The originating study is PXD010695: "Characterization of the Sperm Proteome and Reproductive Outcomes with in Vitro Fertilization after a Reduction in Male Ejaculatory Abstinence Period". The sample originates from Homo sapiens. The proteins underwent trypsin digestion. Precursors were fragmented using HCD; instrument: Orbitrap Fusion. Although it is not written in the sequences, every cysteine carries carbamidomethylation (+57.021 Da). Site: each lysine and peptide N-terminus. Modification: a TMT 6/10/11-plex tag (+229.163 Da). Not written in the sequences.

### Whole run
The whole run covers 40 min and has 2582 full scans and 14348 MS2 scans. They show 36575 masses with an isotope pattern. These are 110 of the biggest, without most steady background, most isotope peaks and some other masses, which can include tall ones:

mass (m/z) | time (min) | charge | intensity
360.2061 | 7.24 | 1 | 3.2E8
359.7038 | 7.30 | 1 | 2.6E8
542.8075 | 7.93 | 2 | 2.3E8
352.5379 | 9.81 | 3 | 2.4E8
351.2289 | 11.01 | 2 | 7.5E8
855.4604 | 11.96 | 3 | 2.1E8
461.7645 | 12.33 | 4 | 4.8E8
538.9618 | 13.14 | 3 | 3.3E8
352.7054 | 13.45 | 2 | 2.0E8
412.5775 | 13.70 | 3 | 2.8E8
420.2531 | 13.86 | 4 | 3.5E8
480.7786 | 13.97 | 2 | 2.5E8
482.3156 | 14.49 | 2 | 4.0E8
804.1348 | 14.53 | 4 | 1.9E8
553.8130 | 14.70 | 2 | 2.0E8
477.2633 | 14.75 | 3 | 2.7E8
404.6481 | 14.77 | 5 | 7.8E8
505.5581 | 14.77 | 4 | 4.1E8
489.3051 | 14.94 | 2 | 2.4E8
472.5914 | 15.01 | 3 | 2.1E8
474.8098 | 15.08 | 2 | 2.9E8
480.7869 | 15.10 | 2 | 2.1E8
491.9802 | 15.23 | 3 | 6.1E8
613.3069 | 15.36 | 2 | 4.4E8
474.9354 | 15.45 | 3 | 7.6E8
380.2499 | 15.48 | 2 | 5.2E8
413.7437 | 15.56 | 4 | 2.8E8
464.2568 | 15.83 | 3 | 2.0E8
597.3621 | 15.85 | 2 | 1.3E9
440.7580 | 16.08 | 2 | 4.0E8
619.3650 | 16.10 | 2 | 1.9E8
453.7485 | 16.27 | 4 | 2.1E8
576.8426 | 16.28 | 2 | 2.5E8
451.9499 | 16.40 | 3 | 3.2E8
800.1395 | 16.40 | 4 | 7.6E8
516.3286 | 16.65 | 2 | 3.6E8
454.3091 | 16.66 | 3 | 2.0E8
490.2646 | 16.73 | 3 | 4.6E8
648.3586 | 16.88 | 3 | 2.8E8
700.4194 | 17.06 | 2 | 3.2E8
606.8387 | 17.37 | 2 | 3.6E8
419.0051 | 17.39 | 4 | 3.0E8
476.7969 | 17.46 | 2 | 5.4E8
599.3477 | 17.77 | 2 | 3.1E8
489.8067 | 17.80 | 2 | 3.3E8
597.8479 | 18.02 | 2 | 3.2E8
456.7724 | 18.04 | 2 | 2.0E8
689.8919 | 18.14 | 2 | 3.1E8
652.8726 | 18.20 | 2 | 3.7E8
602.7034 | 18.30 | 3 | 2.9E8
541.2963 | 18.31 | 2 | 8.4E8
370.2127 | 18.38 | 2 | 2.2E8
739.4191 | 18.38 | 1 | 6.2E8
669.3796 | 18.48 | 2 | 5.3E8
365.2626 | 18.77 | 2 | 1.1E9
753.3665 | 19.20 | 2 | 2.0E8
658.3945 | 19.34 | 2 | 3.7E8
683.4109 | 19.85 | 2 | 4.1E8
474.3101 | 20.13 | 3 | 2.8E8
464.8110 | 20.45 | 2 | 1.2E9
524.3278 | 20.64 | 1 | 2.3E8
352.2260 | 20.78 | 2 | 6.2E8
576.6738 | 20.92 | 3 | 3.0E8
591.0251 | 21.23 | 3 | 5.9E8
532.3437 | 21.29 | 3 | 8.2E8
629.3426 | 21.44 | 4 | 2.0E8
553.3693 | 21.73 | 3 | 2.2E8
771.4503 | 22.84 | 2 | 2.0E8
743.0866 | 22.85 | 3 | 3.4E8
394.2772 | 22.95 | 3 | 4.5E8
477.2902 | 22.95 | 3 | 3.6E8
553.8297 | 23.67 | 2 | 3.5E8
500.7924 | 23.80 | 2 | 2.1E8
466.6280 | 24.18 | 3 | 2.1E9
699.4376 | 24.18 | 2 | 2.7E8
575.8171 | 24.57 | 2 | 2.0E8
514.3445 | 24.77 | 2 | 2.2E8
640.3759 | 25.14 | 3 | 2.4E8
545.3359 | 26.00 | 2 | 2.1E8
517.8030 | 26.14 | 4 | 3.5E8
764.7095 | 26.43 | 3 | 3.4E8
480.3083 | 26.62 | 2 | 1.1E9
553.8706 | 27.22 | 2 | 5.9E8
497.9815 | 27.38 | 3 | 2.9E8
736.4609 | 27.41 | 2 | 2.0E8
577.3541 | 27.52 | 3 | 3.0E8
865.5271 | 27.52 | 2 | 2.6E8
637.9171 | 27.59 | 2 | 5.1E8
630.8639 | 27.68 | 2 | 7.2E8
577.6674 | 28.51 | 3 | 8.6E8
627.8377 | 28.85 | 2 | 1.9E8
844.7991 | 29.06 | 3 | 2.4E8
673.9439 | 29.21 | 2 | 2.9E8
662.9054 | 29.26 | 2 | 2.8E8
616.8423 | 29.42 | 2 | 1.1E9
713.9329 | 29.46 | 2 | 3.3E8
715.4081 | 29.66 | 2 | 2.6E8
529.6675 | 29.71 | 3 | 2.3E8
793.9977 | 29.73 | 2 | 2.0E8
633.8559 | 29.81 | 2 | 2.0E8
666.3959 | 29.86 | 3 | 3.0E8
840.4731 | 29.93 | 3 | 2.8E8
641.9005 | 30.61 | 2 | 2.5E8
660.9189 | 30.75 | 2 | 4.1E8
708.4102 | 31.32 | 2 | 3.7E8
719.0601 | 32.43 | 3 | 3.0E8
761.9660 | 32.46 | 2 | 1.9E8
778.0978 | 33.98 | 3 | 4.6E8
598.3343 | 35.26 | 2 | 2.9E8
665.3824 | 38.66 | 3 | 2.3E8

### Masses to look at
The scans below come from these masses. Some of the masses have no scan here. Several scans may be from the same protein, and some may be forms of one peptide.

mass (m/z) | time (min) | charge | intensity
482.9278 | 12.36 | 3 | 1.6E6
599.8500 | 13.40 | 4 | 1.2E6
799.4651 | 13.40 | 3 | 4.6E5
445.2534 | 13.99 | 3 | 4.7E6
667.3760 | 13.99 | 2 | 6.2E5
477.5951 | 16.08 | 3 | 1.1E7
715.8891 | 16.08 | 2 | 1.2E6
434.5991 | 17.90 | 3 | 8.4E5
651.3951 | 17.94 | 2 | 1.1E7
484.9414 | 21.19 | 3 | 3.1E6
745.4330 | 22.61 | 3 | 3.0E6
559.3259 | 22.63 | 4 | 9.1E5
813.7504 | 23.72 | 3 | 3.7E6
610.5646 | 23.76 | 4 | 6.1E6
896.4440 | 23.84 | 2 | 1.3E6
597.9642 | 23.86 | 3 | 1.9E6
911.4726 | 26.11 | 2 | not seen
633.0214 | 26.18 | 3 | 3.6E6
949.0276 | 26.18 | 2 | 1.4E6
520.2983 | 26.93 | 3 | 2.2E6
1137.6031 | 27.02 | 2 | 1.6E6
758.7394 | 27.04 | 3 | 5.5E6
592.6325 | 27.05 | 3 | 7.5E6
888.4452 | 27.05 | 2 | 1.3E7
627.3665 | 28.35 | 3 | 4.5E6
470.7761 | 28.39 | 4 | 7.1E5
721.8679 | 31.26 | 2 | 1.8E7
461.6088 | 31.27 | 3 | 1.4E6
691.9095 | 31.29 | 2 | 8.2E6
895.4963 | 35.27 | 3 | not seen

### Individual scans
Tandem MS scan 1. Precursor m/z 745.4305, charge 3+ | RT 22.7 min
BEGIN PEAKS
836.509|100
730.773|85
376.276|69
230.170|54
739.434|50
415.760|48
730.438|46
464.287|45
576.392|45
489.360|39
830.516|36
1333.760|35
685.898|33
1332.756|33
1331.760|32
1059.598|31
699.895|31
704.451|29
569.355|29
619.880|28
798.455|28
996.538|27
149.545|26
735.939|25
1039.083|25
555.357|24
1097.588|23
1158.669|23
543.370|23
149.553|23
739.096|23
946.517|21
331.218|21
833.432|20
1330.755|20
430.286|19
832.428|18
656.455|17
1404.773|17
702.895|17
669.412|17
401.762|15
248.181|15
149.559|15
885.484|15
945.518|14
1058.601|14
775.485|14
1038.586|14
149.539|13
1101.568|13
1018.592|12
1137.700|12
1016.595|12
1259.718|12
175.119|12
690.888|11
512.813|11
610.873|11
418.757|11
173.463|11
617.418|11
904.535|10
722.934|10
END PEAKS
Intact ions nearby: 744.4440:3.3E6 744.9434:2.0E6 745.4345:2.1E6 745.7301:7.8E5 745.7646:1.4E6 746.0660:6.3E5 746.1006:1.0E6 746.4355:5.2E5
Top candidate: KNEPPLTCPYSLK
Certainty: 99%
Fragment matches: [(230.170, "whole tag"), (376.276, "y1+"), (415.760, "b3++"), (418.757, "y5++"), (464.287, "b4++"), (489.360, "y2+"), (512.813, "b5++"), (569.355, "b6++"), (576.392, "y3+"), (610.873, "b7-H2O++"), (619.880, "b7++"), (690.888, "b8-H2O++"), (699.895, "b8++"), (702.895, "y10++"), (739.434, "precursor-H2O+++"), (830.516, "b3+"), (836.509, "y5+"), (996.538, "y6+"), (1097.588, "y7+"), (1137.700, "b6+"), (1404.773, "y10+")]

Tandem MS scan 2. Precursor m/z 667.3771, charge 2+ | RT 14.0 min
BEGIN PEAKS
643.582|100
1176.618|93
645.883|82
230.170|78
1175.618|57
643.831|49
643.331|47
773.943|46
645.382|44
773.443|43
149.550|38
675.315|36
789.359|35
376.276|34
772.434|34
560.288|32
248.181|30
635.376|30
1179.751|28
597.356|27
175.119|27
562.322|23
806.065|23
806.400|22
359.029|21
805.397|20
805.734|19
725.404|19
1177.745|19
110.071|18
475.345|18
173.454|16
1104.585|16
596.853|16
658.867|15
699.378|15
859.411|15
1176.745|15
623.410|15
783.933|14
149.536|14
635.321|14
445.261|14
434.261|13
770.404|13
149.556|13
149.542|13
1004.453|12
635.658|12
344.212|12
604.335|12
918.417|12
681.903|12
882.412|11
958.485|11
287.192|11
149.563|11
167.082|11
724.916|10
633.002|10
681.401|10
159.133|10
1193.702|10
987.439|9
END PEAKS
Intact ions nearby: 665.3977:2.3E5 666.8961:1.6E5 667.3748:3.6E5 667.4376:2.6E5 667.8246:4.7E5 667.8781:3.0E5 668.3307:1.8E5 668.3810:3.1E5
Top candidate: GFQHCVK
Certainty: 90%
Fragment matches: [(110.071, "imm. H"), (230.170, "whole tag"), (287.192, "b1+"), (376.276, "y1+"), (434.261, "b2+"), (475.345, "y2+"), (562.322, "b3+"), (635.376, "y3+"), (658.867, "precursor-NH3++"), (699.378, "b4+"), (772.434, "y4+"), (859.411, "b5+"), (958.485, "b6+")]

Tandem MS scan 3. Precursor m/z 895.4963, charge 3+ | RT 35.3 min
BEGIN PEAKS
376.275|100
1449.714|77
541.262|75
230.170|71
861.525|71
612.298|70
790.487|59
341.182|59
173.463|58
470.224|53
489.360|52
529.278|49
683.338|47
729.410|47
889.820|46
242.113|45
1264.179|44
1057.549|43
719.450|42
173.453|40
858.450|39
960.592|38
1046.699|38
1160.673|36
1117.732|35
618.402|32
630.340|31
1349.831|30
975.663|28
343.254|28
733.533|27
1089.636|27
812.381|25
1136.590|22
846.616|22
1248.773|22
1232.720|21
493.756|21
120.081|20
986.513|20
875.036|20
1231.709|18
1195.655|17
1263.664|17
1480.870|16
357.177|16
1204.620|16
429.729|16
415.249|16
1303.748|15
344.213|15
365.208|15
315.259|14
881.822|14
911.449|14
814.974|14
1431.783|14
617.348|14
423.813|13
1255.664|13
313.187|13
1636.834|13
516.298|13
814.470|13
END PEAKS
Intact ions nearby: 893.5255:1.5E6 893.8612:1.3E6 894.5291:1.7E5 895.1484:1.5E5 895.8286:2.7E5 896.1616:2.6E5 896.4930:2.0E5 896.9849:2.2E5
Top candidate: NATNVEQAFMTMAAEIKK
Certainty: 99%
Fragment matches: [(120.081, "imm. F"), (230.170, "whole tag"), (344.213, "b1+"), (357.177, "int VEQ"), (376.275, "y1+"), (415.249, "b2+"), (423.813, "y3++"), (516.298, "b3+"), (630.340, "b4+"), (729.410, "b5+"), (733.533, "y2+"), (814.470, "y10++"), (814.974, "y10++ isotope"), (846.616, "y3+"), (858.450, "b6+"), (889.820, "precursor-NH3+++"), (975.663, "y4+"), (986.513, "b7+"), (1046.699, "y5+"), (1057.549, "b8+"), (1117.732, "y6+"), (1204.620, "b9+"), (1248.773, "y7+"), (1349.831, "y8+"), (1480.870, "y9+")]

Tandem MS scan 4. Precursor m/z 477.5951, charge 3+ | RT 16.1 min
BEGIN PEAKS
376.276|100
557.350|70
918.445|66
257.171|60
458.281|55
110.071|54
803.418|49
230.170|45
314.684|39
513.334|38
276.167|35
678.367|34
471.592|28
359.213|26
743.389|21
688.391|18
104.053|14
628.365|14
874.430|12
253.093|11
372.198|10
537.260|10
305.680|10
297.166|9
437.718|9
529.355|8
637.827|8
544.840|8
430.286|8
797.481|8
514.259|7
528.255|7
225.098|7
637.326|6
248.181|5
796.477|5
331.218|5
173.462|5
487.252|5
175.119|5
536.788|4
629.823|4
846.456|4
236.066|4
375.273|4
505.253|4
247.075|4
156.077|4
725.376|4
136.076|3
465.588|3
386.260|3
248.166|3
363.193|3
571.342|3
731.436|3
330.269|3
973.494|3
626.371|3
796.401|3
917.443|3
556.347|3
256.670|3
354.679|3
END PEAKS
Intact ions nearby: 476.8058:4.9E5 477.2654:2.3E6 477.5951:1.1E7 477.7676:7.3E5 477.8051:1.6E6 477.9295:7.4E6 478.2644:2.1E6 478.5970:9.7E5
Top candidate: EVVMDDHK
Certainty: 99%
Fragment matches: [(104.053, "imm. M"), (110.071, "imm. H"), (225.098, "int DH-CO"), (230.170, "whole tag"), (247.075, "int MD"), (253.093, "int DH"), (257.171, "y2++"), (305.680, "y3-H2O++"), (314.684, "y3++"), (331.218, "a1+"), (359.213, "b1+"), (363.193, "y4-H2O++"), (372.198, "y4++"), (376.276, "y1+"), (430.286, "a2+"), (437.718, "y5++"), (458.281, "b2+"), (471.592, "precursor-H2O+++"), (487.252, "y6++"), (513.334, "y2+"), (528.255, "b7++"), (529.355, "a3+"), (536.788, "y7++"), (557.350, "b3+"), (628.365, "y3+"), (688.391, "b4+"), (725.376, "y4-H2O+"), (743.389, "y4+"), (803.418, "b5+"), (874.430, "y5+"), (918.445, "b6+"), (973.494, "y6+")]

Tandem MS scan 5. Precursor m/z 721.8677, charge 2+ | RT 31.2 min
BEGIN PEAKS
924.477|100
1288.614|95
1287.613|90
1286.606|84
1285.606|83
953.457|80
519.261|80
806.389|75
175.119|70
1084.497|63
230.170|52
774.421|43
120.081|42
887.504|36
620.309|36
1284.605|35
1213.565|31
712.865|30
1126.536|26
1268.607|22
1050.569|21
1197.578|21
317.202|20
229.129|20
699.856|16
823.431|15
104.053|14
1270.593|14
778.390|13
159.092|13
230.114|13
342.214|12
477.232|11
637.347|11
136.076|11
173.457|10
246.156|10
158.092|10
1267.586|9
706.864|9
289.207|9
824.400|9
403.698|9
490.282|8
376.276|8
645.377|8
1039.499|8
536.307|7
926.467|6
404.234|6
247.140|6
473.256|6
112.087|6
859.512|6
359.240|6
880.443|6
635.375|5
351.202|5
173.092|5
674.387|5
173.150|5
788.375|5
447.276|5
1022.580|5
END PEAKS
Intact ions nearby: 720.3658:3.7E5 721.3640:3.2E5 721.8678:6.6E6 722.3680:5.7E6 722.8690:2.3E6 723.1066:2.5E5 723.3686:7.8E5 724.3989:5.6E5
Top candidate: SSDTWFMLAR
Certainty: 99%
Fragment matches: [(104.053, "imm. M"), (112.087, "imm. R-NH3"), (120.081, "imm. F"), (158.092, "y1-NH3+"), (159.092, "imm. W"), (175.119, "y1+"), (229.129, "y2-NH3+"), (230.170, "whole tag"), (246.156, "y2+"), (289.207, "a1+"), (317.202, "b1+"), (342.214, "y3-NH3+"), (359.240, "y3+"), (404.234, "b2+"), (473.256, "y4-NH3+"), (490.282, "y4+"), (519.261, "b3+"), (620.309, "b4+"), (637.347, "y5+"), (712.865, "precursor-H2O++"), (778.390, "a5+"), (788.375, "b5-H2O+"), (806.389, "b5+"), (823.431, "y6+"), (924.477, "y7+"), (953.457, "b6+"), (1039.499, "y8+"), (1084.497, "b7+"), (1126.536, "y9+"), (1197.578, "b8+")]

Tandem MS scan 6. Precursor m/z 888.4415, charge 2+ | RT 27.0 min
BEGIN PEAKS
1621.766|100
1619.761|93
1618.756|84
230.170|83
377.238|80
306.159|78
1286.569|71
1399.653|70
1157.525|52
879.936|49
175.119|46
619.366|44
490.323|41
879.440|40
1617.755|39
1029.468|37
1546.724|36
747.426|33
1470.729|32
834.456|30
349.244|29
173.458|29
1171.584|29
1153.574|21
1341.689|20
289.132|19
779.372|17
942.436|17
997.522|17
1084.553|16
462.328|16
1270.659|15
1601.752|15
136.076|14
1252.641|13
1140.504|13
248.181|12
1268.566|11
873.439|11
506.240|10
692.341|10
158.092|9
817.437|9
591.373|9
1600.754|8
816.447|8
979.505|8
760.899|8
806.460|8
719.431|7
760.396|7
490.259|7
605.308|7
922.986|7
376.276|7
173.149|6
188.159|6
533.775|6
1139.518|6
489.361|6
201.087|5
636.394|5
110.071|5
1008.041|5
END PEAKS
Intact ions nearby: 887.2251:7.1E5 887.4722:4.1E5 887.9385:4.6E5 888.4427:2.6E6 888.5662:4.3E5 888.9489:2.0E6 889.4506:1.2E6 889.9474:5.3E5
Top candidate: FIEQSYSSVAEMR
Certainty: 99%
Fragment matches: [(136.076, "imm. Y"), (158.092, "y1-NH3+"), (175.119, "y1+"), (201.087, "int AE"), (230.170, "whole tag"), (289.132, "y2-NH3+"), (306.159, "y2+"), (349.244, "a1+"), (377.238, "b1+"), (462.328, "a2+"), (490.323, "b2+"), (506.240, "y4+"), (591.373, "a3+"), (605.308, "y5+"), (619.366, "b3+"), (692.341, "y6+"), (719.431, "a4+"), (747.426, "b4+"), (779.372, "y7+"), (806.460, "a5+"), (816.447, "b5-H2O+"), (817.437, "b5-NH3+"), (834.456, "b5+"), (879.440, "precursor-H2O++"), (879.936, "precursor-NH3++"), (942.436, "y8+"), (979.505, "b6-H2O+"), (997.522, "b6+"), (1029.468, "y9+"), (1084.553, "b7+"), (1139.518, "y10-H2O+"), (1140.504, "y10-NH3+"), (1153.574, "b8-H2O+"), (1157.525, "y10+"), (1171.584, "b8+"), (1252.641, "b9-H2O+"), (1268.566, "y11-H2O+"), (1270.659, "b9+"), (1286.569, "y11+"), (1341.689, "b10+"), (1399.653, "y12+"), (1470.729, "b11+")]

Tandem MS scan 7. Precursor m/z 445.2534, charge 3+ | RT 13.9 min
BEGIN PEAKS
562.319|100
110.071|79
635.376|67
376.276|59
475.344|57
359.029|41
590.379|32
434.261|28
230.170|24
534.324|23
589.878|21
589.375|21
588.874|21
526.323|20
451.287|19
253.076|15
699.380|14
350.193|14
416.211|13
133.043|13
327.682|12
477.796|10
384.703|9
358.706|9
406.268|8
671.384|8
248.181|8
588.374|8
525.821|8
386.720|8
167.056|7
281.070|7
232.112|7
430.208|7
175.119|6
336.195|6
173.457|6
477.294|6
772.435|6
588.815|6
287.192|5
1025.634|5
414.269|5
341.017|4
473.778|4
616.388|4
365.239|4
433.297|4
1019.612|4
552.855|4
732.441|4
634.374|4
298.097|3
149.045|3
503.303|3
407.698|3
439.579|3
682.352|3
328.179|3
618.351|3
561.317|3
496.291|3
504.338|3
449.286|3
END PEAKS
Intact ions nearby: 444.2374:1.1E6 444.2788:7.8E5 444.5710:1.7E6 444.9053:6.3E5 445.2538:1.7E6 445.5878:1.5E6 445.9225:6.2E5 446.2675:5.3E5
The same neutral mass as scan 2, at another charge and at about the same time. The peaks in common include scan 2's b1+, b2+, b3+, b4+, y1+, y2+, y3+ and y4+.
Top candidate: GFQHCVK
Certainty: 99%
Fragment matches: [(110.071, "imm. H"), (133.043, "imm. C(cam)"), (230.170, "whole tag"), (287.192, "b1+"), (298.097, "int HC"), (350.193, "b4++"), (376.276, "y1+"), (386.720, "y4++"), (406.268, "a2+"), (430.208, "b5++"), (434.261, "b2+"), (439.579, "precursor-NH3+++"), (475.344, "y2+"), (534.324, "a3+"), (562.319, "b3+"), (618.351, "y3-NH3+"), (635.376, "y3+"), (671.384, "a4+"), (682.352, "b4-NH3+"), (699.380, "b4+"), (772.435, "y4+")]

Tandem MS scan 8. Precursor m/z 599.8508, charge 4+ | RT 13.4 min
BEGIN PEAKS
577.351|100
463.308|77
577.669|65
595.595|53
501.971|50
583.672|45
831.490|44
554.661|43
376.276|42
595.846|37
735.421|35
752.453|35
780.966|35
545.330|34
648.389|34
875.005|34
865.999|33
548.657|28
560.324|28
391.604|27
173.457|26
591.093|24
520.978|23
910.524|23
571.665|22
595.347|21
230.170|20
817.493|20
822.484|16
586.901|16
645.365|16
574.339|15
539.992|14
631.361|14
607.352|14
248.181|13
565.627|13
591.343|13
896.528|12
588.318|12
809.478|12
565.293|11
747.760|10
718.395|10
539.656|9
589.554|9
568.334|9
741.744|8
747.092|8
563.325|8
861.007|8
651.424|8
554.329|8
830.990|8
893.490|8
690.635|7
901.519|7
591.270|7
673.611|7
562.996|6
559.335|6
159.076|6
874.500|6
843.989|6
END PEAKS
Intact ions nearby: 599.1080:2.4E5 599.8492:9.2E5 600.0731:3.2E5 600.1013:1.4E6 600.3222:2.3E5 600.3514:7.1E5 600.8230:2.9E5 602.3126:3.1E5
Top candidate: KKIDESDGTSANSK
Certainty: 99%
Fragment matches: [(159.076, "int GT"), (230.170, "whole tag"), (376.276, "y1+"), (391.604, "b4+++"), (463.308, "y2+"), (501.971, "b7+++"), (520.978, "b8+++"), (554.661, "b9+++"), (560.324, "y3-NH3+"), (577.351, "y3+"), (583.672, "b10+++"), (586.901, "b4++"), (595.347, "precursor-H2O++++"), (595.595, "precursor-NH3++++"), (595.846, "precursor-NH3++++ isotope"), (607.352, "b11+++"), (631.361, "y4-NH3+"), (645.365, "b12+++"), (648.389, "y4+"), (651.424, "b5++"), (718.395, "y5-NH3+"), (735.421, "y5+"), (752.453, "b7++"), (780.966, "b8++"), (822.484, "b9-H2O++"), (831.490, "b9++"), (865.999, "b10-H2O++"), (875.005, "b10++"), (893.490, "y7+"), (901.519, "b11-H2O++"), (910.524, "b11++")]

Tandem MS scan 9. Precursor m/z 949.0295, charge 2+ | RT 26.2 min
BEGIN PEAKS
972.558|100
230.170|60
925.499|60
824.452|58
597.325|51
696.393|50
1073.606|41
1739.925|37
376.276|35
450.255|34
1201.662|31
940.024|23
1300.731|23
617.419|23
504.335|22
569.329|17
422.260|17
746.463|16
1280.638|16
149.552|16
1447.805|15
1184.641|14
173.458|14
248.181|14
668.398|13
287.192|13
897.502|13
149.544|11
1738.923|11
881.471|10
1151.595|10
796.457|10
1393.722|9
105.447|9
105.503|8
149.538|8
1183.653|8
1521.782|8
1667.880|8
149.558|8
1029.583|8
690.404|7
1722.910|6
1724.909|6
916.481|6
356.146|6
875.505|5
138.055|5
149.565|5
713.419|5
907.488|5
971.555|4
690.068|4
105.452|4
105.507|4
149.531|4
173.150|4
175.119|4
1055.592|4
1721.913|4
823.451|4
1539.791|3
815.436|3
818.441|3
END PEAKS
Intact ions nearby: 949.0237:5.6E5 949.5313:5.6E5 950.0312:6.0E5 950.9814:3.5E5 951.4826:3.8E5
Top candidate: GYFVQTPEELQK
Certainty: 99%
Fragment matches: [(230.170, "whole tag"), (287.192, "b1+"), (356.146, "int PEE"), (376.276, "y1+"), (422.260, "a2+"), (450.255, "b2+"), (504.335, "y2+"), (569.329, "a3+"), (597.325, "b3+"), (617.419, "y3+"), (668.398, "a4+"), (696.393, "b4+"), (746.463, "y4+"), (796.457, "a5+"), (824.452, "b5+"), (875.505, "y5+"), (897.502, "a6+"), (907.488, "b6-H2O+"), (925.499, "b6+"), (940.024, "precursor-H2O++"), (972.558, "y6+"), (1055.592, "y7-H2O+"), (1073.606, "y7+"), (1151.595, "b8+"), (1183.653, "y8-H2O+"), (1184.641, "y8-NH3+"), (1201.662, "y8+"), (1280.638, "b9+"), (1300.731, "y9+"), (1393.722, "b10+"), (1447.805, "y10+"), (1521.782, "b11+")]

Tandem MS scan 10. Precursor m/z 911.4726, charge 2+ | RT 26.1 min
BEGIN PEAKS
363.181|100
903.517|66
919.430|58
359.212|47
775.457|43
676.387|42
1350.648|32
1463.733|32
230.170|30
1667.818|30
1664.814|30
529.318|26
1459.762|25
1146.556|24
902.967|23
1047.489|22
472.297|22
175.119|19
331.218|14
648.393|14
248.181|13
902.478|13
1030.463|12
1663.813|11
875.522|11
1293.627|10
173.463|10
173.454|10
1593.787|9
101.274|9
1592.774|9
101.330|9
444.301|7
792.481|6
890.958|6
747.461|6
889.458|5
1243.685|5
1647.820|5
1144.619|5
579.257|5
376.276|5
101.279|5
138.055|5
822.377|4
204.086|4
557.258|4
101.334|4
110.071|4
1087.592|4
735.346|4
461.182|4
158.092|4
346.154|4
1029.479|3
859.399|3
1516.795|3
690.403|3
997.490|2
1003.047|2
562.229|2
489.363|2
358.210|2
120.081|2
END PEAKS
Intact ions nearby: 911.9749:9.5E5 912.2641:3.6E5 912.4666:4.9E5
Top candidate: ELGFVQPSGVTDGMR
Certainty: 99%
Fragment matches: [(120.081, "imm. F"), (158.092, "y1-NH3+"), (175.119, "y1+"), (230.170, "whole tag"), (331.218, "a1+"), (346.154, "y3-NH3+"), (359.212, "b1+"), (363.181, "y3+"), (444.301, "a2+"), (461.182, "y4-NH3+"), (472.297, "b2+"), (529.318, "b3+"), (557.258, "int PSGVTD"), (562.229, "y5-NH3+"), (579.257, "y5+"), (648.393, "a4+"), (676.387, "b4+"), (735.346, "y7+"), (747.461, "a5+"), (775.457, "b5+"), (822.377, "y8+"), (875.522, "a6+"), (902.967, "precursor-NH3++"), (903.517, "b6+"), (919.430, "y9+"), (1029.479, "y10-H2O+"), (1030.463, "y10-NH3+"), (1047.489, "y10+"), (1087.592, "b8+"), (1144.619, "b9+"), (1146.556, "y11+"), (1243.685, "b10+"), (1293.627, "y12+"), (1350.648, "y13+"), (1459.762, "b12+"), (1463.733, "y14+"), (1516.795, "b13+"), (1647.820, "b14+")]

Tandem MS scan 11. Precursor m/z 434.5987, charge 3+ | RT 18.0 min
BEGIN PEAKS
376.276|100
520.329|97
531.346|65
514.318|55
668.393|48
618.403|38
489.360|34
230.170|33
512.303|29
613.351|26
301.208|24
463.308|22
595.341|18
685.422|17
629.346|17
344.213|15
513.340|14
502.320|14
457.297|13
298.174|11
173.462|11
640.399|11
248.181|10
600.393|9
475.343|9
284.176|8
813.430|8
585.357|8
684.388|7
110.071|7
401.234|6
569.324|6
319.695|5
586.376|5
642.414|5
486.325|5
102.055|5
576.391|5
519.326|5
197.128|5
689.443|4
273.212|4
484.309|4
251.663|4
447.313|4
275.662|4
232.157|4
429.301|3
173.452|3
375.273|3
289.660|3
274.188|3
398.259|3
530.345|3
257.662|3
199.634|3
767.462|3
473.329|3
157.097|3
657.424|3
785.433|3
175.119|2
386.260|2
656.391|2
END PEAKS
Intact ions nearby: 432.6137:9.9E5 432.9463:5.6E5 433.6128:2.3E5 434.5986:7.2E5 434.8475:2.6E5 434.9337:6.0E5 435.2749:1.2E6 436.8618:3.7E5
Top candidate: APNTAELK
Certainty: 99%
Fragment matches: [(102.055, "imm. E"), (230.170, "whole tag"), (273.212, "a1+"), (301.208, "b1+"), (376.276, "y1+"), (398.259, "b2+"), (484.309, "a3+"), (489.360, "y2+"), (512.303, "b3+"), (585.357, "a4+"), (595.341, "b4-H2O+"), (600.393, "y3-H2O+"), (613.351, "b4+"), (618.403, "y3+"), (656.391, "a5+"), (684.388, "b5+"), (689.443, "y4+"), (785.433, "a6+"), (813.430, "b6+")]

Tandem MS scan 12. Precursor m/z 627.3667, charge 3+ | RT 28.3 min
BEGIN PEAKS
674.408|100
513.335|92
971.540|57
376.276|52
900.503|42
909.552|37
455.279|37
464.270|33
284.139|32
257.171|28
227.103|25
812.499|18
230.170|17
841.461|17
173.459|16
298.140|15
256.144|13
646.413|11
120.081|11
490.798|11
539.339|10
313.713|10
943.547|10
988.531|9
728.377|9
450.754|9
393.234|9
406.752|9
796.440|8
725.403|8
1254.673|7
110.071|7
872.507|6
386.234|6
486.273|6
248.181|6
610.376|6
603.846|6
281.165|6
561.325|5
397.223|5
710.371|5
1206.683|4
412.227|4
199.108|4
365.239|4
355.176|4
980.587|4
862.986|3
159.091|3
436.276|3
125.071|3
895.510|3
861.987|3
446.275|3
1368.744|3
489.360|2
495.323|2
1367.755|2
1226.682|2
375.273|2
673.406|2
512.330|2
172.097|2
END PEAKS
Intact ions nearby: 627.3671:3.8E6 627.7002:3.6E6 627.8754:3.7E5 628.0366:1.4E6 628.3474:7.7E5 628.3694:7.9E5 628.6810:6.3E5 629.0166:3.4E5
Top candidate: YAPLPEAPWIHK
Certainty: 99%
Fragment matches: [(110.071, "imm. H"), (159.091, "imm. W"), (199.108, "int PE-CO"), (227.103, "int PE"), (230.170, "whole tag"), (256.144, "int PW-CO"), (257.171, "y2++"), (284.139, "int PW"), (298.140, "int PEA"), (313.713, "y3++"), (355.176, "int APW"), (365.239, "a1+"), (376.276, "y1+"), (393.234, "b1+"), (397.223, "int PWI"), (406.752, "y4++"), (436.276, "a2+"), (455.279, "y5++"), (464.270, "b2+"), (490.798, "y6++"), (495.323, "y2-H2O+"), (513.335, "y2+"), (561.325, "b3+"), (603.846, "y8++"), (646.413, "a4+"), (674.408, "b4+"), (812.499, "y4+"), (872.507, "a6+"), (900.503, "b6+"), (909.552, "y5+"), (943.547, "a7+"), (971.540, "b7+"), (980.587, "y6+"), (1206.683, "y8+"), (1226.682, "a9+"), (1254.673, "b9+"), (1367.755, "b10+")]

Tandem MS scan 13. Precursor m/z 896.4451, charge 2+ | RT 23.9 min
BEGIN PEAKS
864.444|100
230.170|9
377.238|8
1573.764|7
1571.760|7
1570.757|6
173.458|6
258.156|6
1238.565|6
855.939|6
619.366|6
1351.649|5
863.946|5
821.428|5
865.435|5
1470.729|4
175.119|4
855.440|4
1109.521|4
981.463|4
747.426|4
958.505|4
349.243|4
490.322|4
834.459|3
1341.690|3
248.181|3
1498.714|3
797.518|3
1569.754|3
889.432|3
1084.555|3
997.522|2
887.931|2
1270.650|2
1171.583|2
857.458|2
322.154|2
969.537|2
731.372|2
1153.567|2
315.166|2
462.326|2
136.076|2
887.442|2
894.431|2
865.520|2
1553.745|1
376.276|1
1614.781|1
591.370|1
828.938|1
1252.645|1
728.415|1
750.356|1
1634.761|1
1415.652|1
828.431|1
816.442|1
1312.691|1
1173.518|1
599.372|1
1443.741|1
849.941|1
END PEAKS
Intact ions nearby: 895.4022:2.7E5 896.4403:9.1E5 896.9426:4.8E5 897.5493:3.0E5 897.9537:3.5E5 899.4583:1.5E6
Relative to scan 6, the neutral mass is about 16.01 Da heavier. The peaks in common include scan 6's b5+, b6+, b7+, b8+, b9+, b10+, b11+ and y1+. Shifted by that mass: that scan's y10+ to 1173.518, y12+ to 1415.652.
Top candidate: FIEQSYSSVAEM(ox)R
Certainty: 99%
Fragment matches: [(136.076, "imm. Y"), (175.119, "y1+"), (230.170, "whole tag"), (258.156, "y2-CH4SO+"), (322.154, "y2+"), (349.243, "a1+"), (377.238, "b1+"), (462.326, "a2+"), (490.322, "b2+"), (591.370, "a3+"), (619.366, "b3+"), (731.372, "y7-CH4SO+"), (747.426, "b4+"), (816.442, "b5-H2O+"), (834.459, "b5+"), (864.444, "precursor-CH4SO++"), (887.442, "precursor-H2O++"), (887.931, "precursor-NH3++"), (894.431, "y8-CH4SO+"), (981.463, "y9-CH4SO+"), (997.522, "b6+"), (1084.555, "b7+"), (1109.521, "y10-CH4SO+"), (1153.567, "b8-H2O+"), (1171.583, "b8+"), (1173.518, "y10+"), (1238.565, "y11-CH4SO+"), (1252.645, "b9-H2O+"), (1270.650, "b9+"), (1341.690, "b10+"), (1351.649, "y12-CH4SO+"), (1415.652, "y12+"), (1470.729, "b11+")]

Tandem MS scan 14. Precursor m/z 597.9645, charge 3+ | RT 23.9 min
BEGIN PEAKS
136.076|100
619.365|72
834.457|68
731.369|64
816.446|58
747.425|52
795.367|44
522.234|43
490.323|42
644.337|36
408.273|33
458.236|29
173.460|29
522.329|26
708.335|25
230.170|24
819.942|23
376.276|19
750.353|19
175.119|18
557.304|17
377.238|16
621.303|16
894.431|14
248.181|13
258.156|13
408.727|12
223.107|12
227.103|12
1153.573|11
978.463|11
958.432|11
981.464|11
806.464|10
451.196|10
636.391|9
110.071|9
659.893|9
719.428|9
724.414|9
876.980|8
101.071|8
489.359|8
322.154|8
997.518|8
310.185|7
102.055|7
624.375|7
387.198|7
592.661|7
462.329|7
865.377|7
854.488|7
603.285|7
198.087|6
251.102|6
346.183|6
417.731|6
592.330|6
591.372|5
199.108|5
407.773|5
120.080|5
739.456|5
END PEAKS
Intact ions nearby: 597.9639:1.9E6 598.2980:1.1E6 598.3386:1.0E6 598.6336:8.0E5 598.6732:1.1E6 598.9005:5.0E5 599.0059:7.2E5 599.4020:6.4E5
The same neutral mass as scan 13, in a different charge state and at about the same time. Recurring here: scan 13's b1+, b2+, b3+, b4+, b5+, b6+, y1+ and y2+.
Top candidate: FIEQSYSSVAEM(ox)R
Certainty: 99%
Fragment matches: [(101.071, "imm. Q"), (102.055, "imm. E"), (120.080, "imm. F"), (136.076, "imm. Y"), (175.119, "y1+"), (223.107, "int SY-CO"), (230.170, "whole tag"), (251.102, "int SY"), (258.156, "y2-CH4SO+"), (322.154, "y2+"), (377.238, "b1+"), (387.198, "y3-CH4SO+"), (451.196, "y3+"), (458.236, "y4-CH4SO+"), (462.329, "a2+"), (490.323, "b2+"), (522.234, "y4+"), (557.304, "y5-CH4SO+"), (591.372, "a3+"), (619.365, "b3+"), (621.303, "y5+"), (644.337, "y6-CH4SO+"), (708.335, "y6+"), (719.428, "a4+"), (731.369, "y7-CH4SO+"), (747.425, "b4+"), (795.367, "y7+"), (806.464, "a5+"), (816.446, "b5-H2O+"), (834.457, "b5+"), (894.431, "y8-CH4SO+"), (958.432, "y8+"), (981.464, "y9-CH4SO+"), (997.518, "b6+"), (1153.573, "b8-H2O+")]

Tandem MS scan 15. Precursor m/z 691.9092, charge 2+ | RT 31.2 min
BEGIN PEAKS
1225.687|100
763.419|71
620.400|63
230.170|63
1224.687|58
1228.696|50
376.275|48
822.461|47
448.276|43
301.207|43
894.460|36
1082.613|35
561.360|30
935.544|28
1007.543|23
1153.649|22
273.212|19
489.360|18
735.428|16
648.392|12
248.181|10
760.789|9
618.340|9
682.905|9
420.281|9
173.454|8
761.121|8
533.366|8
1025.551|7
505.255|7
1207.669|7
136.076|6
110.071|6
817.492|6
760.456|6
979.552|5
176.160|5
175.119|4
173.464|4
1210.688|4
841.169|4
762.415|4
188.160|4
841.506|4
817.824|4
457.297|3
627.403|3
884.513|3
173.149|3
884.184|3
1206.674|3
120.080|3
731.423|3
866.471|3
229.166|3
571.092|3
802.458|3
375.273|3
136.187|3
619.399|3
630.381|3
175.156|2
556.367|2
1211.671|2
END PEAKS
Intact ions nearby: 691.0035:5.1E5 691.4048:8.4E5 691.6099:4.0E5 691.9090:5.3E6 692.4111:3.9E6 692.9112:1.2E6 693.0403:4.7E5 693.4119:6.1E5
Top candidate: AFLSDMIK
Certainty: 99%
Fragment matches: [(120.080, "imm. F"), (230.170, "whole tag"), (273.212, "a1+"), (301.207, "b1+"), (376.275, "y1+"), (420.281, "a2+"), (448.276, "b2+"), (489.360, "y2+"), (533.366, "a3+"), (561.360, "b3+"), (620.400, "y3+"), (630.381, "b4-H2O+"), (648.392, "b4+"), (682.905, "precursor-H2O++"), (735.428, "y4+"), (763.419, "b5+"), (822.461, "y5+"), (894.460, "b6+"), (935.544, "y6+"), (979.552, "a7+"), (1007.543, "b7+"), (1082.613, "y7+")]

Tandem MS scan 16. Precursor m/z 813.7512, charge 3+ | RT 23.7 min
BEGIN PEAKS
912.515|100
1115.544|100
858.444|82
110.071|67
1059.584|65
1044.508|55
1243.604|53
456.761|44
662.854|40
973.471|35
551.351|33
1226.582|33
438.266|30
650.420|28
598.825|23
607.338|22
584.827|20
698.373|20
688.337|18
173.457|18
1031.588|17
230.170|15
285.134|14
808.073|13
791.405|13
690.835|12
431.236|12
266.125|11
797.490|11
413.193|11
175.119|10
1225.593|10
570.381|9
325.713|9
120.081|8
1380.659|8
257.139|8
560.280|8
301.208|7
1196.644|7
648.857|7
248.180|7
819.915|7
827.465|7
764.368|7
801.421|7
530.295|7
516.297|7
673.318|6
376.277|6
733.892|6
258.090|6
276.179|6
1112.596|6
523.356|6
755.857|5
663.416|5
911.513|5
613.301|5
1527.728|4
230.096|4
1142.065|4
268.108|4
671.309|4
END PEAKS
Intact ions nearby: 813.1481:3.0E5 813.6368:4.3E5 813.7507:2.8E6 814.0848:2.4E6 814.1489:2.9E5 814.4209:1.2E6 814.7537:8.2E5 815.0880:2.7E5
Top candidate: AHIVFDFHQAADGIQEQQR
Certainty: 99%
Fragment matches: [(110.071, "imm. H"), (120.081, "imm. F"), (175.119, "y1+"), (230.170, "whole tag"), (257.139, "int FH-CO"), (266.125, "int HQ"), (276.179, "b3++"), (285.134, "int FH"), (301.208, "b1+"), (325.713, "b4++"), (413.193, "int FHQ"), (431.236, "y3+"), (438.266, "b2+"), (456.761, "b6++"), (523.356, "a3+"), (530.295, "b7++"), (551.351, "b3+"), (560.280, "y4+"), (598.825, "b8++"), (613.301, "y11-H2O++"), (650.420, "b4+"), (662.854, "b9++"), (671.309, "y5-NH3+"), (688.337, "y5+"), (690.835, "y12++"), (698.373, "b10++"), (733.892, "b11++"), (755.857, "y13-NH3++"), (764.368, "y13++"), (791.405, "b12++"), (797.490, "b5+"), (801.421, "y6+"), (808.073, "precursor-NH3+++"), (819.915, "b13++"), (858.444, "y7+"), (912.515, "b6+"), (973.471, "y8+"), (1031.588, "a7+"), (1044.508, "y9+"), (1059.584, "b7+"), (1115.544, "y10+"), (1196.644, "b8+"), (1225.593, "y11-H2O+"), (1226.582, "y11-NH3+"), (1243.604, "y11+"), (1380.659, "y12+"), (1527.728, "y13+")]

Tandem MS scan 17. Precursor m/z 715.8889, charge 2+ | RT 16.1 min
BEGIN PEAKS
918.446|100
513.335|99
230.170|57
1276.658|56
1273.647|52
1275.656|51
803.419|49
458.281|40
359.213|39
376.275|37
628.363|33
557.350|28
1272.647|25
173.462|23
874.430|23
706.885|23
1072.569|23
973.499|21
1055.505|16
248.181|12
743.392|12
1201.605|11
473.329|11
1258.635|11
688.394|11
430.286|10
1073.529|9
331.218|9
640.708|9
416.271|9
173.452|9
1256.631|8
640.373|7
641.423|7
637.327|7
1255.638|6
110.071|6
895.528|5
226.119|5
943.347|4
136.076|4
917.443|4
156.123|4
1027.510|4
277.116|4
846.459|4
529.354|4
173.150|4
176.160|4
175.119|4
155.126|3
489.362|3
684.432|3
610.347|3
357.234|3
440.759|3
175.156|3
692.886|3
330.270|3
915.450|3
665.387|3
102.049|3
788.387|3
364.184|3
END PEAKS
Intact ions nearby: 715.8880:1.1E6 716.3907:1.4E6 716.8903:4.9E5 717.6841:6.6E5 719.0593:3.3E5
The same neutral mass as scan 4, in a different charge state and at about the same time. Recurring here: that scan's b5+, b6+, y1+, y2+, y3+, y4+, y5+ and y6+.
Top candidate: EVVMDDHK
Certainty: 99%
Fragment matches: [(110.071, "imm. H"), (230.170, "whole tag"), (331.218, "a1+"), (359.213, "b1+"), (376.275, "y1+"), (430.286, "a2+"), (458.281, "b2+"), (513.335, "y2+"), (529.354, "a3+"), (557.350, "b3+"), (610.347, "y3-H2O+"), (628.363, "y3+"), (688.394, "b4+"), (706.885, "precursor-H2O++"), (743.392, "y4+"), (803.419, "b5+"), (874.430, "y5+"), (918.446, "b6+"), (973.499, "y6+"), (1027.510, "a7+"), (1055.505, "b7+"), (1072.569, "y7+")]

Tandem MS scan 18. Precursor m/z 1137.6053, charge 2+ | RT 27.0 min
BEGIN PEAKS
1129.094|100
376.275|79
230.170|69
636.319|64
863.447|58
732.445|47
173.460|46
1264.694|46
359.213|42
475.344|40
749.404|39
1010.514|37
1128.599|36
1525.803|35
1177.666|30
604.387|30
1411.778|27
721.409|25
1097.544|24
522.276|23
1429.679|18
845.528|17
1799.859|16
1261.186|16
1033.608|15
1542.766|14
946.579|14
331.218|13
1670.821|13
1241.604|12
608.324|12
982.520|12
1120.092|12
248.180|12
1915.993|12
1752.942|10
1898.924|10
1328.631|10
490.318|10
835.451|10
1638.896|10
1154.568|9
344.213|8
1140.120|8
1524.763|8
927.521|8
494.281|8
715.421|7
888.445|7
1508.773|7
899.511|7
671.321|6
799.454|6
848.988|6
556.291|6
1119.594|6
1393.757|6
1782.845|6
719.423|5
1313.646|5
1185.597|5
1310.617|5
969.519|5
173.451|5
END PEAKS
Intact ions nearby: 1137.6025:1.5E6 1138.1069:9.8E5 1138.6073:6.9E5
Top candidate: EYNLNFSGSSTIQEVK
Certainty: 99%
Fragment matches: [(230.170, "whole tag"), (331.218, "a1+"), (359.213, "b1+"), (376.275, "y1+"), (475.344, "y2+"), (494.281, "a2+"), (522.276, "b2+"), (604.387, "y3+"), (608.324, "a3+"), (636.319, "b3+"), (715.421, "y4-NH3+"), (721.409, "a4+"), (732.445, "y4+"), (749.404, "b4+"), (835.451, "a5+"), (845.528, "y5+"), (863.447, "b5+"), (946.579, "y6+"), (982.520, "a6+"), (1010.514, "b6+"), (1033.608, "y7+"), (1097.544, "b7+"), (1128.599, "precursor-H2O++"), (1129.094, "precursor-NH3++"), (1154.568, "b8+"), (1177.666, "y9+"), (1241.604, "b9+"), (1264.694, "y10+"), (1310.617, "b10-H2O+"), (1328.631, "b10+"), (1393.757, "y11-H2O+"), (1429.679, "b11+"), (1508.773, "y12-NH3+"), (1524.763, "b12-H2O+"), (1525.803, "y12+"), (1542.766, "b12+"), (1638.896, "y13+"), (1670.821, "b13+"), (1752.942, "y14+"), (1782.845, "b14-NH3+"), (1799.859, "b14+"), (1898.924, "b15+"), (1915.993, "y15+")]

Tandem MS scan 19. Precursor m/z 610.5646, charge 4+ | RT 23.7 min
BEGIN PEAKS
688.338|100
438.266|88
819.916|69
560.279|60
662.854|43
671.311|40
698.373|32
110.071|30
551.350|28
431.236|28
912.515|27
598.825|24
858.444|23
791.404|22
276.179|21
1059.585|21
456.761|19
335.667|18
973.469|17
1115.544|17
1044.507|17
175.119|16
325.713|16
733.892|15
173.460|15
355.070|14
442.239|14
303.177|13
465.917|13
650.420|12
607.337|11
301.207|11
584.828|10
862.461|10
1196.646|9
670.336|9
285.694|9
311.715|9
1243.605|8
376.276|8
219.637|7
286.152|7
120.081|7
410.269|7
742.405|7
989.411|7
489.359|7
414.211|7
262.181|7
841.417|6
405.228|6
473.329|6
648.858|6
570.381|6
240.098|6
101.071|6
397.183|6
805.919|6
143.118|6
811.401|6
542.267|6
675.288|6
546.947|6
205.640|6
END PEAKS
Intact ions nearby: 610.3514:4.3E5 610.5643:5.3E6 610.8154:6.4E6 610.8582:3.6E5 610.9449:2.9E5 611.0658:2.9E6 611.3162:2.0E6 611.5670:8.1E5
Same neutral mass as scan 16, in a different charge state and at about the same time. Shared peaks include scan 16's y3+, y4+, y5+, y7+, y8+, y9+, y10+ and y11+.
Top candidate: AHIVFDFHQAADGIQEQQR
Certainty: 99%
Fragment matches: [(101.071, "imm. Q"), (110.071, "imm. H"), (120.081, "imm. F"), (175.119, "y1+"), (219.637, "b2++"), (276.179, "b3++"), (286.152, "y2-NH3+"), (301.207, "b1+"), (303.177, "y2+"), (325.713, "b4++"), (335.667, "y5-H2O++"), (410.269, "a2+"), (414.211, "y3-NH3+"), (431.236, "y3+"), (438.266, "b2+"), (442.239, "b9+++"), (456.761, "b6++"), (465.917, "b10+++"), (542.267, "y4-H2O+"), (546.947, "b13+++"), (551.350, "b3+"), (560.279, "y4+"), (598.825, "b8++"), (650.420, "b4+"), (662.854, "b9++"), (670.336, "b16+++"), (671.311, "y5-NH3+"), (688.338, "y5+"), (698.373, "b10++"), (733.892, "b11++"), (791.404, "b12++"), (811.401, "b13-NH3++"), (819.916, "b13++"), (841.417, "y7-NH3+"), (858.444, "y7+"), (912.515, "b6+"), (973.469, "y8+"), (1044.507, "y9+"), (1059.585, "b7+"), (1115.544, "y10+"), (1196.646, "b8+"), (1243.605, "y11+")]

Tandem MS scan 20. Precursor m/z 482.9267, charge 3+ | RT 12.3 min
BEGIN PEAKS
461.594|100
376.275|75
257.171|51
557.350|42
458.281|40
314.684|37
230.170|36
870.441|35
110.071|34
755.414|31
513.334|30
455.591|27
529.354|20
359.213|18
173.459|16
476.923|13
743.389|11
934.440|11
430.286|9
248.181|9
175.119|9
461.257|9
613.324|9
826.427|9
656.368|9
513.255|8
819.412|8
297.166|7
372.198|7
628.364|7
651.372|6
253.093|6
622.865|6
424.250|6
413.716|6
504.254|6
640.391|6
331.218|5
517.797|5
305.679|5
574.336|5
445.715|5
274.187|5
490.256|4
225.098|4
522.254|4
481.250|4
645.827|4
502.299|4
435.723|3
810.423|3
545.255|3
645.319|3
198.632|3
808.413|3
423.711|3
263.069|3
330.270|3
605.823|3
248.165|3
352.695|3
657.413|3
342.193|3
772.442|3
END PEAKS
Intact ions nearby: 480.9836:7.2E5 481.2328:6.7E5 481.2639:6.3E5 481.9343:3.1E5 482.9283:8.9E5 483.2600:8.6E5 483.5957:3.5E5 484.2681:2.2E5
Relative to scan 4, the neutral mass is about 15.99 Da heavier. Shared peaks include scan 4's b3+, y1+, y2+, y2++, y3+, y3++, y4+ and y4++. Moved by the same mass, divided by the ion's charge: that scan's b5+ to 819.412, b6+ to 934.440, y5++ to 445.715.
Top candidate: EVVM(ox)DDHK
Certainty: 99%
Fragment matches: [(110.071, "imm. H"), (225.098, "int DH-CO"), (230.170, "whole tag"), (253.093, "int DH"), (257.171, "y2++"), (263.069, "int M(ox)D"), (305.679, "y3-H2O++"), (314.684, "y3++"), (331.218, "a1+"), (359.213, "b1+"), (372.198, "y4++"), (376.275, "y1+"), (413.716, "y5-CH4SO++"), (430.286, "a2+"), (445.715, "y5++"), (458.281, "b2+"), (461.594, "precursor-CH4SO+++"), (476.923, "precursor-H2O+++"), (513.334, "y2+"), (529.354, "a3+"), (557.350, "b3+"), (628.364, "y3+"), (640.391, "b4-CH4SO+"), (743.389, "y4+"), (755.414, "b5-CH4SO+"), (819.412, "b5+"), (826.427, "y5-CH4SO+"), (870.441, "b6-CH4SO+"), (934.440, "b6+")]

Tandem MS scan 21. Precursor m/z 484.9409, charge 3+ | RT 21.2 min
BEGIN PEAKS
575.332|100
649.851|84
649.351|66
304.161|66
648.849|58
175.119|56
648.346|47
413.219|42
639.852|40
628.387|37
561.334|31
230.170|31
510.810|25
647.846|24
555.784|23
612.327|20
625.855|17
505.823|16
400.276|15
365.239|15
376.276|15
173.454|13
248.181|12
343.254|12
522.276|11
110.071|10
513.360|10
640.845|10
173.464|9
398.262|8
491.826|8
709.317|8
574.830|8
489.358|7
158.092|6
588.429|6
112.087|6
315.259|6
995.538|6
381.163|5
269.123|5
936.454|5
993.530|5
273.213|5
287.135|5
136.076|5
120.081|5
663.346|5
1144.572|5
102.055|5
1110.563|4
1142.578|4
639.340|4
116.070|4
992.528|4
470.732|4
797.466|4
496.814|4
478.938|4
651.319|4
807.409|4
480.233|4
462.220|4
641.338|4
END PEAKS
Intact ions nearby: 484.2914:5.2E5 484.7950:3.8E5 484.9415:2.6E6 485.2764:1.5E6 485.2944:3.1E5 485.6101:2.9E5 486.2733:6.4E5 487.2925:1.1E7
Top candidate: LGIDNFEFIR
Certainty: 25%
Fragment matches: [(102.055, "imm. E"), (112.087, "imm. R-NH3"), (120.081, "imm. F"), (158.092, "y1-NH3+"), (175.119, "y1+"), (230.170, "whole tag"), (315.259, "a1+"), (343.254, "b1+"), (400.276, "b2+"), (413.219, "y6++"), (462.220, "y7-NH3++"), (470.732, "y7++"), (478.938, "precursor-H2O+++"), (513.360, "b3+"), (555.784, "y9++"), (628.387, "b4+"), (807.409, "y6-H2O+"), (1110.563, "y9+")]

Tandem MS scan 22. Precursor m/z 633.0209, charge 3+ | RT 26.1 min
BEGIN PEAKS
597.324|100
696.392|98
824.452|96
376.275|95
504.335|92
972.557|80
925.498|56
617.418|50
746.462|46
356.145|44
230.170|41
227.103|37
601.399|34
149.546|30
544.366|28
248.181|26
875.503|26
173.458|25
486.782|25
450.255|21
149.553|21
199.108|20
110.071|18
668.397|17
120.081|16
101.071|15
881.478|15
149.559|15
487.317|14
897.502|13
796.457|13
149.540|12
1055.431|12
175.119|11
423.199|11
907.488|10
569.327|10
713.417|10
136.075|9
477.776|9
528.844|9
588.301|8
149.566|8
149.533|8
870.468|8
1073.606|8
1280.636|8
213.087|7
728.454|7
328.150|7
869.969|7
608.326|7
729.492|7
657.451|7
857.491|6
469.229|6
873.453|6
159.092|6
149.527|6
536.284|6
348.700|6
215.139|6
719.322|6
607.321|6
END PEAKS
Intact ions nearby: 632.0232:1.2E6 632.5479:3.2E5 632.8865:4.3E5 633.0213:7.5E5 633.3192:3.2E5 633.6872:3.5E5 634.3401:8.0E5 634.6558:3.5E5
The same neutral mass as scan 9, in a different charge state and at about the same time. Recurring here: scan 9's b9+, y1+, y2+, y3+, y4+, y5+, y6+ and y7+.
Top candidate: GYFVQTPEELQK
Certainty: 99%
Fragment matches: [(101.071, "imm. Q"), (120.081, "imm. F"), (136.075, "imm. Y"), (199.108, "int TP"), (227.103, "int PE"), (230.170, "whole tag"), (328.150, "int TPE"), (356.145, "int PEE"), (376.275, "y1+"), (450.255, "b2+"), (469.229, "int PEEL"), (477.776, "y6-H2O++"), (486.782, "y6++"), (504.335, "y2+"), (569.327, "a3+"), (597.324, "b3+"), (617.418, "y3+"), (668.397, "a4+"), (696.392, "b4+"), (728.454, "y4-H2O+"), (746.462, "y4+"), (796.457, "a5+"), (824.452, "b5+"), (857.491, "y5-H2O+"), (875.503, "y5+"), (897.502, "a6+"), (907.488, "b6-H2O+"), (925.498, "b6+"), (972.557, "y6+"), (1073.606, "y7+"), (1280.636, "b9+")]

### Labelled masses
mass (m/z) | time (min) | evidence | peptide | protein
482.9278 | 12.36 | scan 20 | EVVM(ox)DDHK | ATP1A4
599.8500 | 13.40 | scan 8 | KKIDESDGTSANSK | CYLC1
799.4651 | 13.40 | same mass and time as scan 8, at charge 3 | KKIDESDGTSANSK | CYLC1
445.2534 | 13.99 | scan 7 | GFQHCVK | LRBA (or a close relative)
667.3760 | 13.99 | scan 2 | GFQHCVK | LRBA (or a close relative)
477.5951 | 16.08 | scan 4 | EVVMDDHK | ATP1A4
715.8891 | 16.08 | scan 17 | EVVMDDHK | ATP1A4
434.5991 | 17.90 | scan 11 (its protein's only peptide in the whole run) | APNTAELK | RELA (rests on one peptide)
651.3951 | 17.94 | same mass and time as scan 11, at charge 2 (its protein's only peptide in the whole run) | APNTAELK | RELA (rests on one peptide)
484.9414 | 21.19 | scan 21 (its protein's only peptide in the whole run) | LGIDNFEFIR (only a guess) | PRKCH, if the peptide is right (rests on one peptide)
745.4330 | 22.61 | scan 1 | KNEPPLTCPYSLK | SEC63
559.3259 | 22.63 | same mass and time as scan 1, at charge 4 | KNEPPLTCPYSLK | SEC63
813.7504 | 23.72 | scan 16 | AHIVFDFHQAADGIQEQQR | ADSS2
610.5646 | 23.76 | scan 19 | AHIVFDFHQAADGIQEQQR | ADSS2
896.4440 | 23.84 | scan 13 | FIEQSYSSVAEM(ox)R | ATP1A4
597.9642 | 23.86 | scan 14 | FIEQSYSSVAEM(ox)R | ATP1A4
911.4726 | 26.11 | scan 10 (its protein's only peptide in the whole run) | ELGFVQPSGVTDGMR | GOLGA6A (or a close relative) (rests on one peptide)
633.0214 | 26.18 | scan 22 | GYFVQTPEELQK | HACL1
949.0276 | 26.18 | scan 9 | GYFVQTPEELQK | HACL1
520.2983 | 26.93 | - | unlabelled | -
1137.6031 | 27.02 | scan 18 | EYNLNFSGSSTIQEVK | FAF1
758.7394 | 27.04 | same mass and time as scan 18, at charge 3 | EYNLNFSGSSTIQEVK | FAF1
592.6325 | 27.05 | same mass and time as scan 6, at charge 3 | FIEQSYSSVAEMR | ATP1A4
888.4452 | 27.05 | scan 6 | FIEQSYSSVAEMR | ATP1A4
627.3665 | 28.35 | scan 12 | YAPLPEAPWIHK | CYLC1
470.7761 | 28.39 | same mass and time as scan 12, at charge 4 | YAPLPEAPWIHK | CYLC1
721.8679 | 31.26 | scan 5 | SSDTWFMLAR | ATP1A4
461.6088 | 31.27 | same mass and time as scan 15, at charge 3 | AFLSDMIK | LRBA
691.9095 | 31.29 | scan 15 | AFLSDMIK | LRBA
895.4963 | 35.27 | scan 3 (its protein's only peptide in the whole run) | NATNVEQAFMTMAAEIKK | RAB1B (or a close relative) (rests on one peptide)

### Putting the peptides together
- Scans 2, 7 and 15: 2 peptides of Lipopolysaccharide-responsive and beige-like anchor protein (LRBA, P50851). These scans cover residues 285-291 and 841-848 of its 2863 residues. 1 of the peptides could also come from a close relative.
- Scans 4, 5, 6, 13, 14, 17 and 20: 3 peptides of Sodium/potassium-transporting ATPase subunit alpha-4 (ATP1A4, Q13733). These scans cover residues 46-53, 422-431 and 467-479 of its 1029 residues.
- Scans 8 and 12: 2 peptides of Cylicin-1 (CYLC1, P35663). These scans cover residues 556-569 and 638-649 of its 651 residues.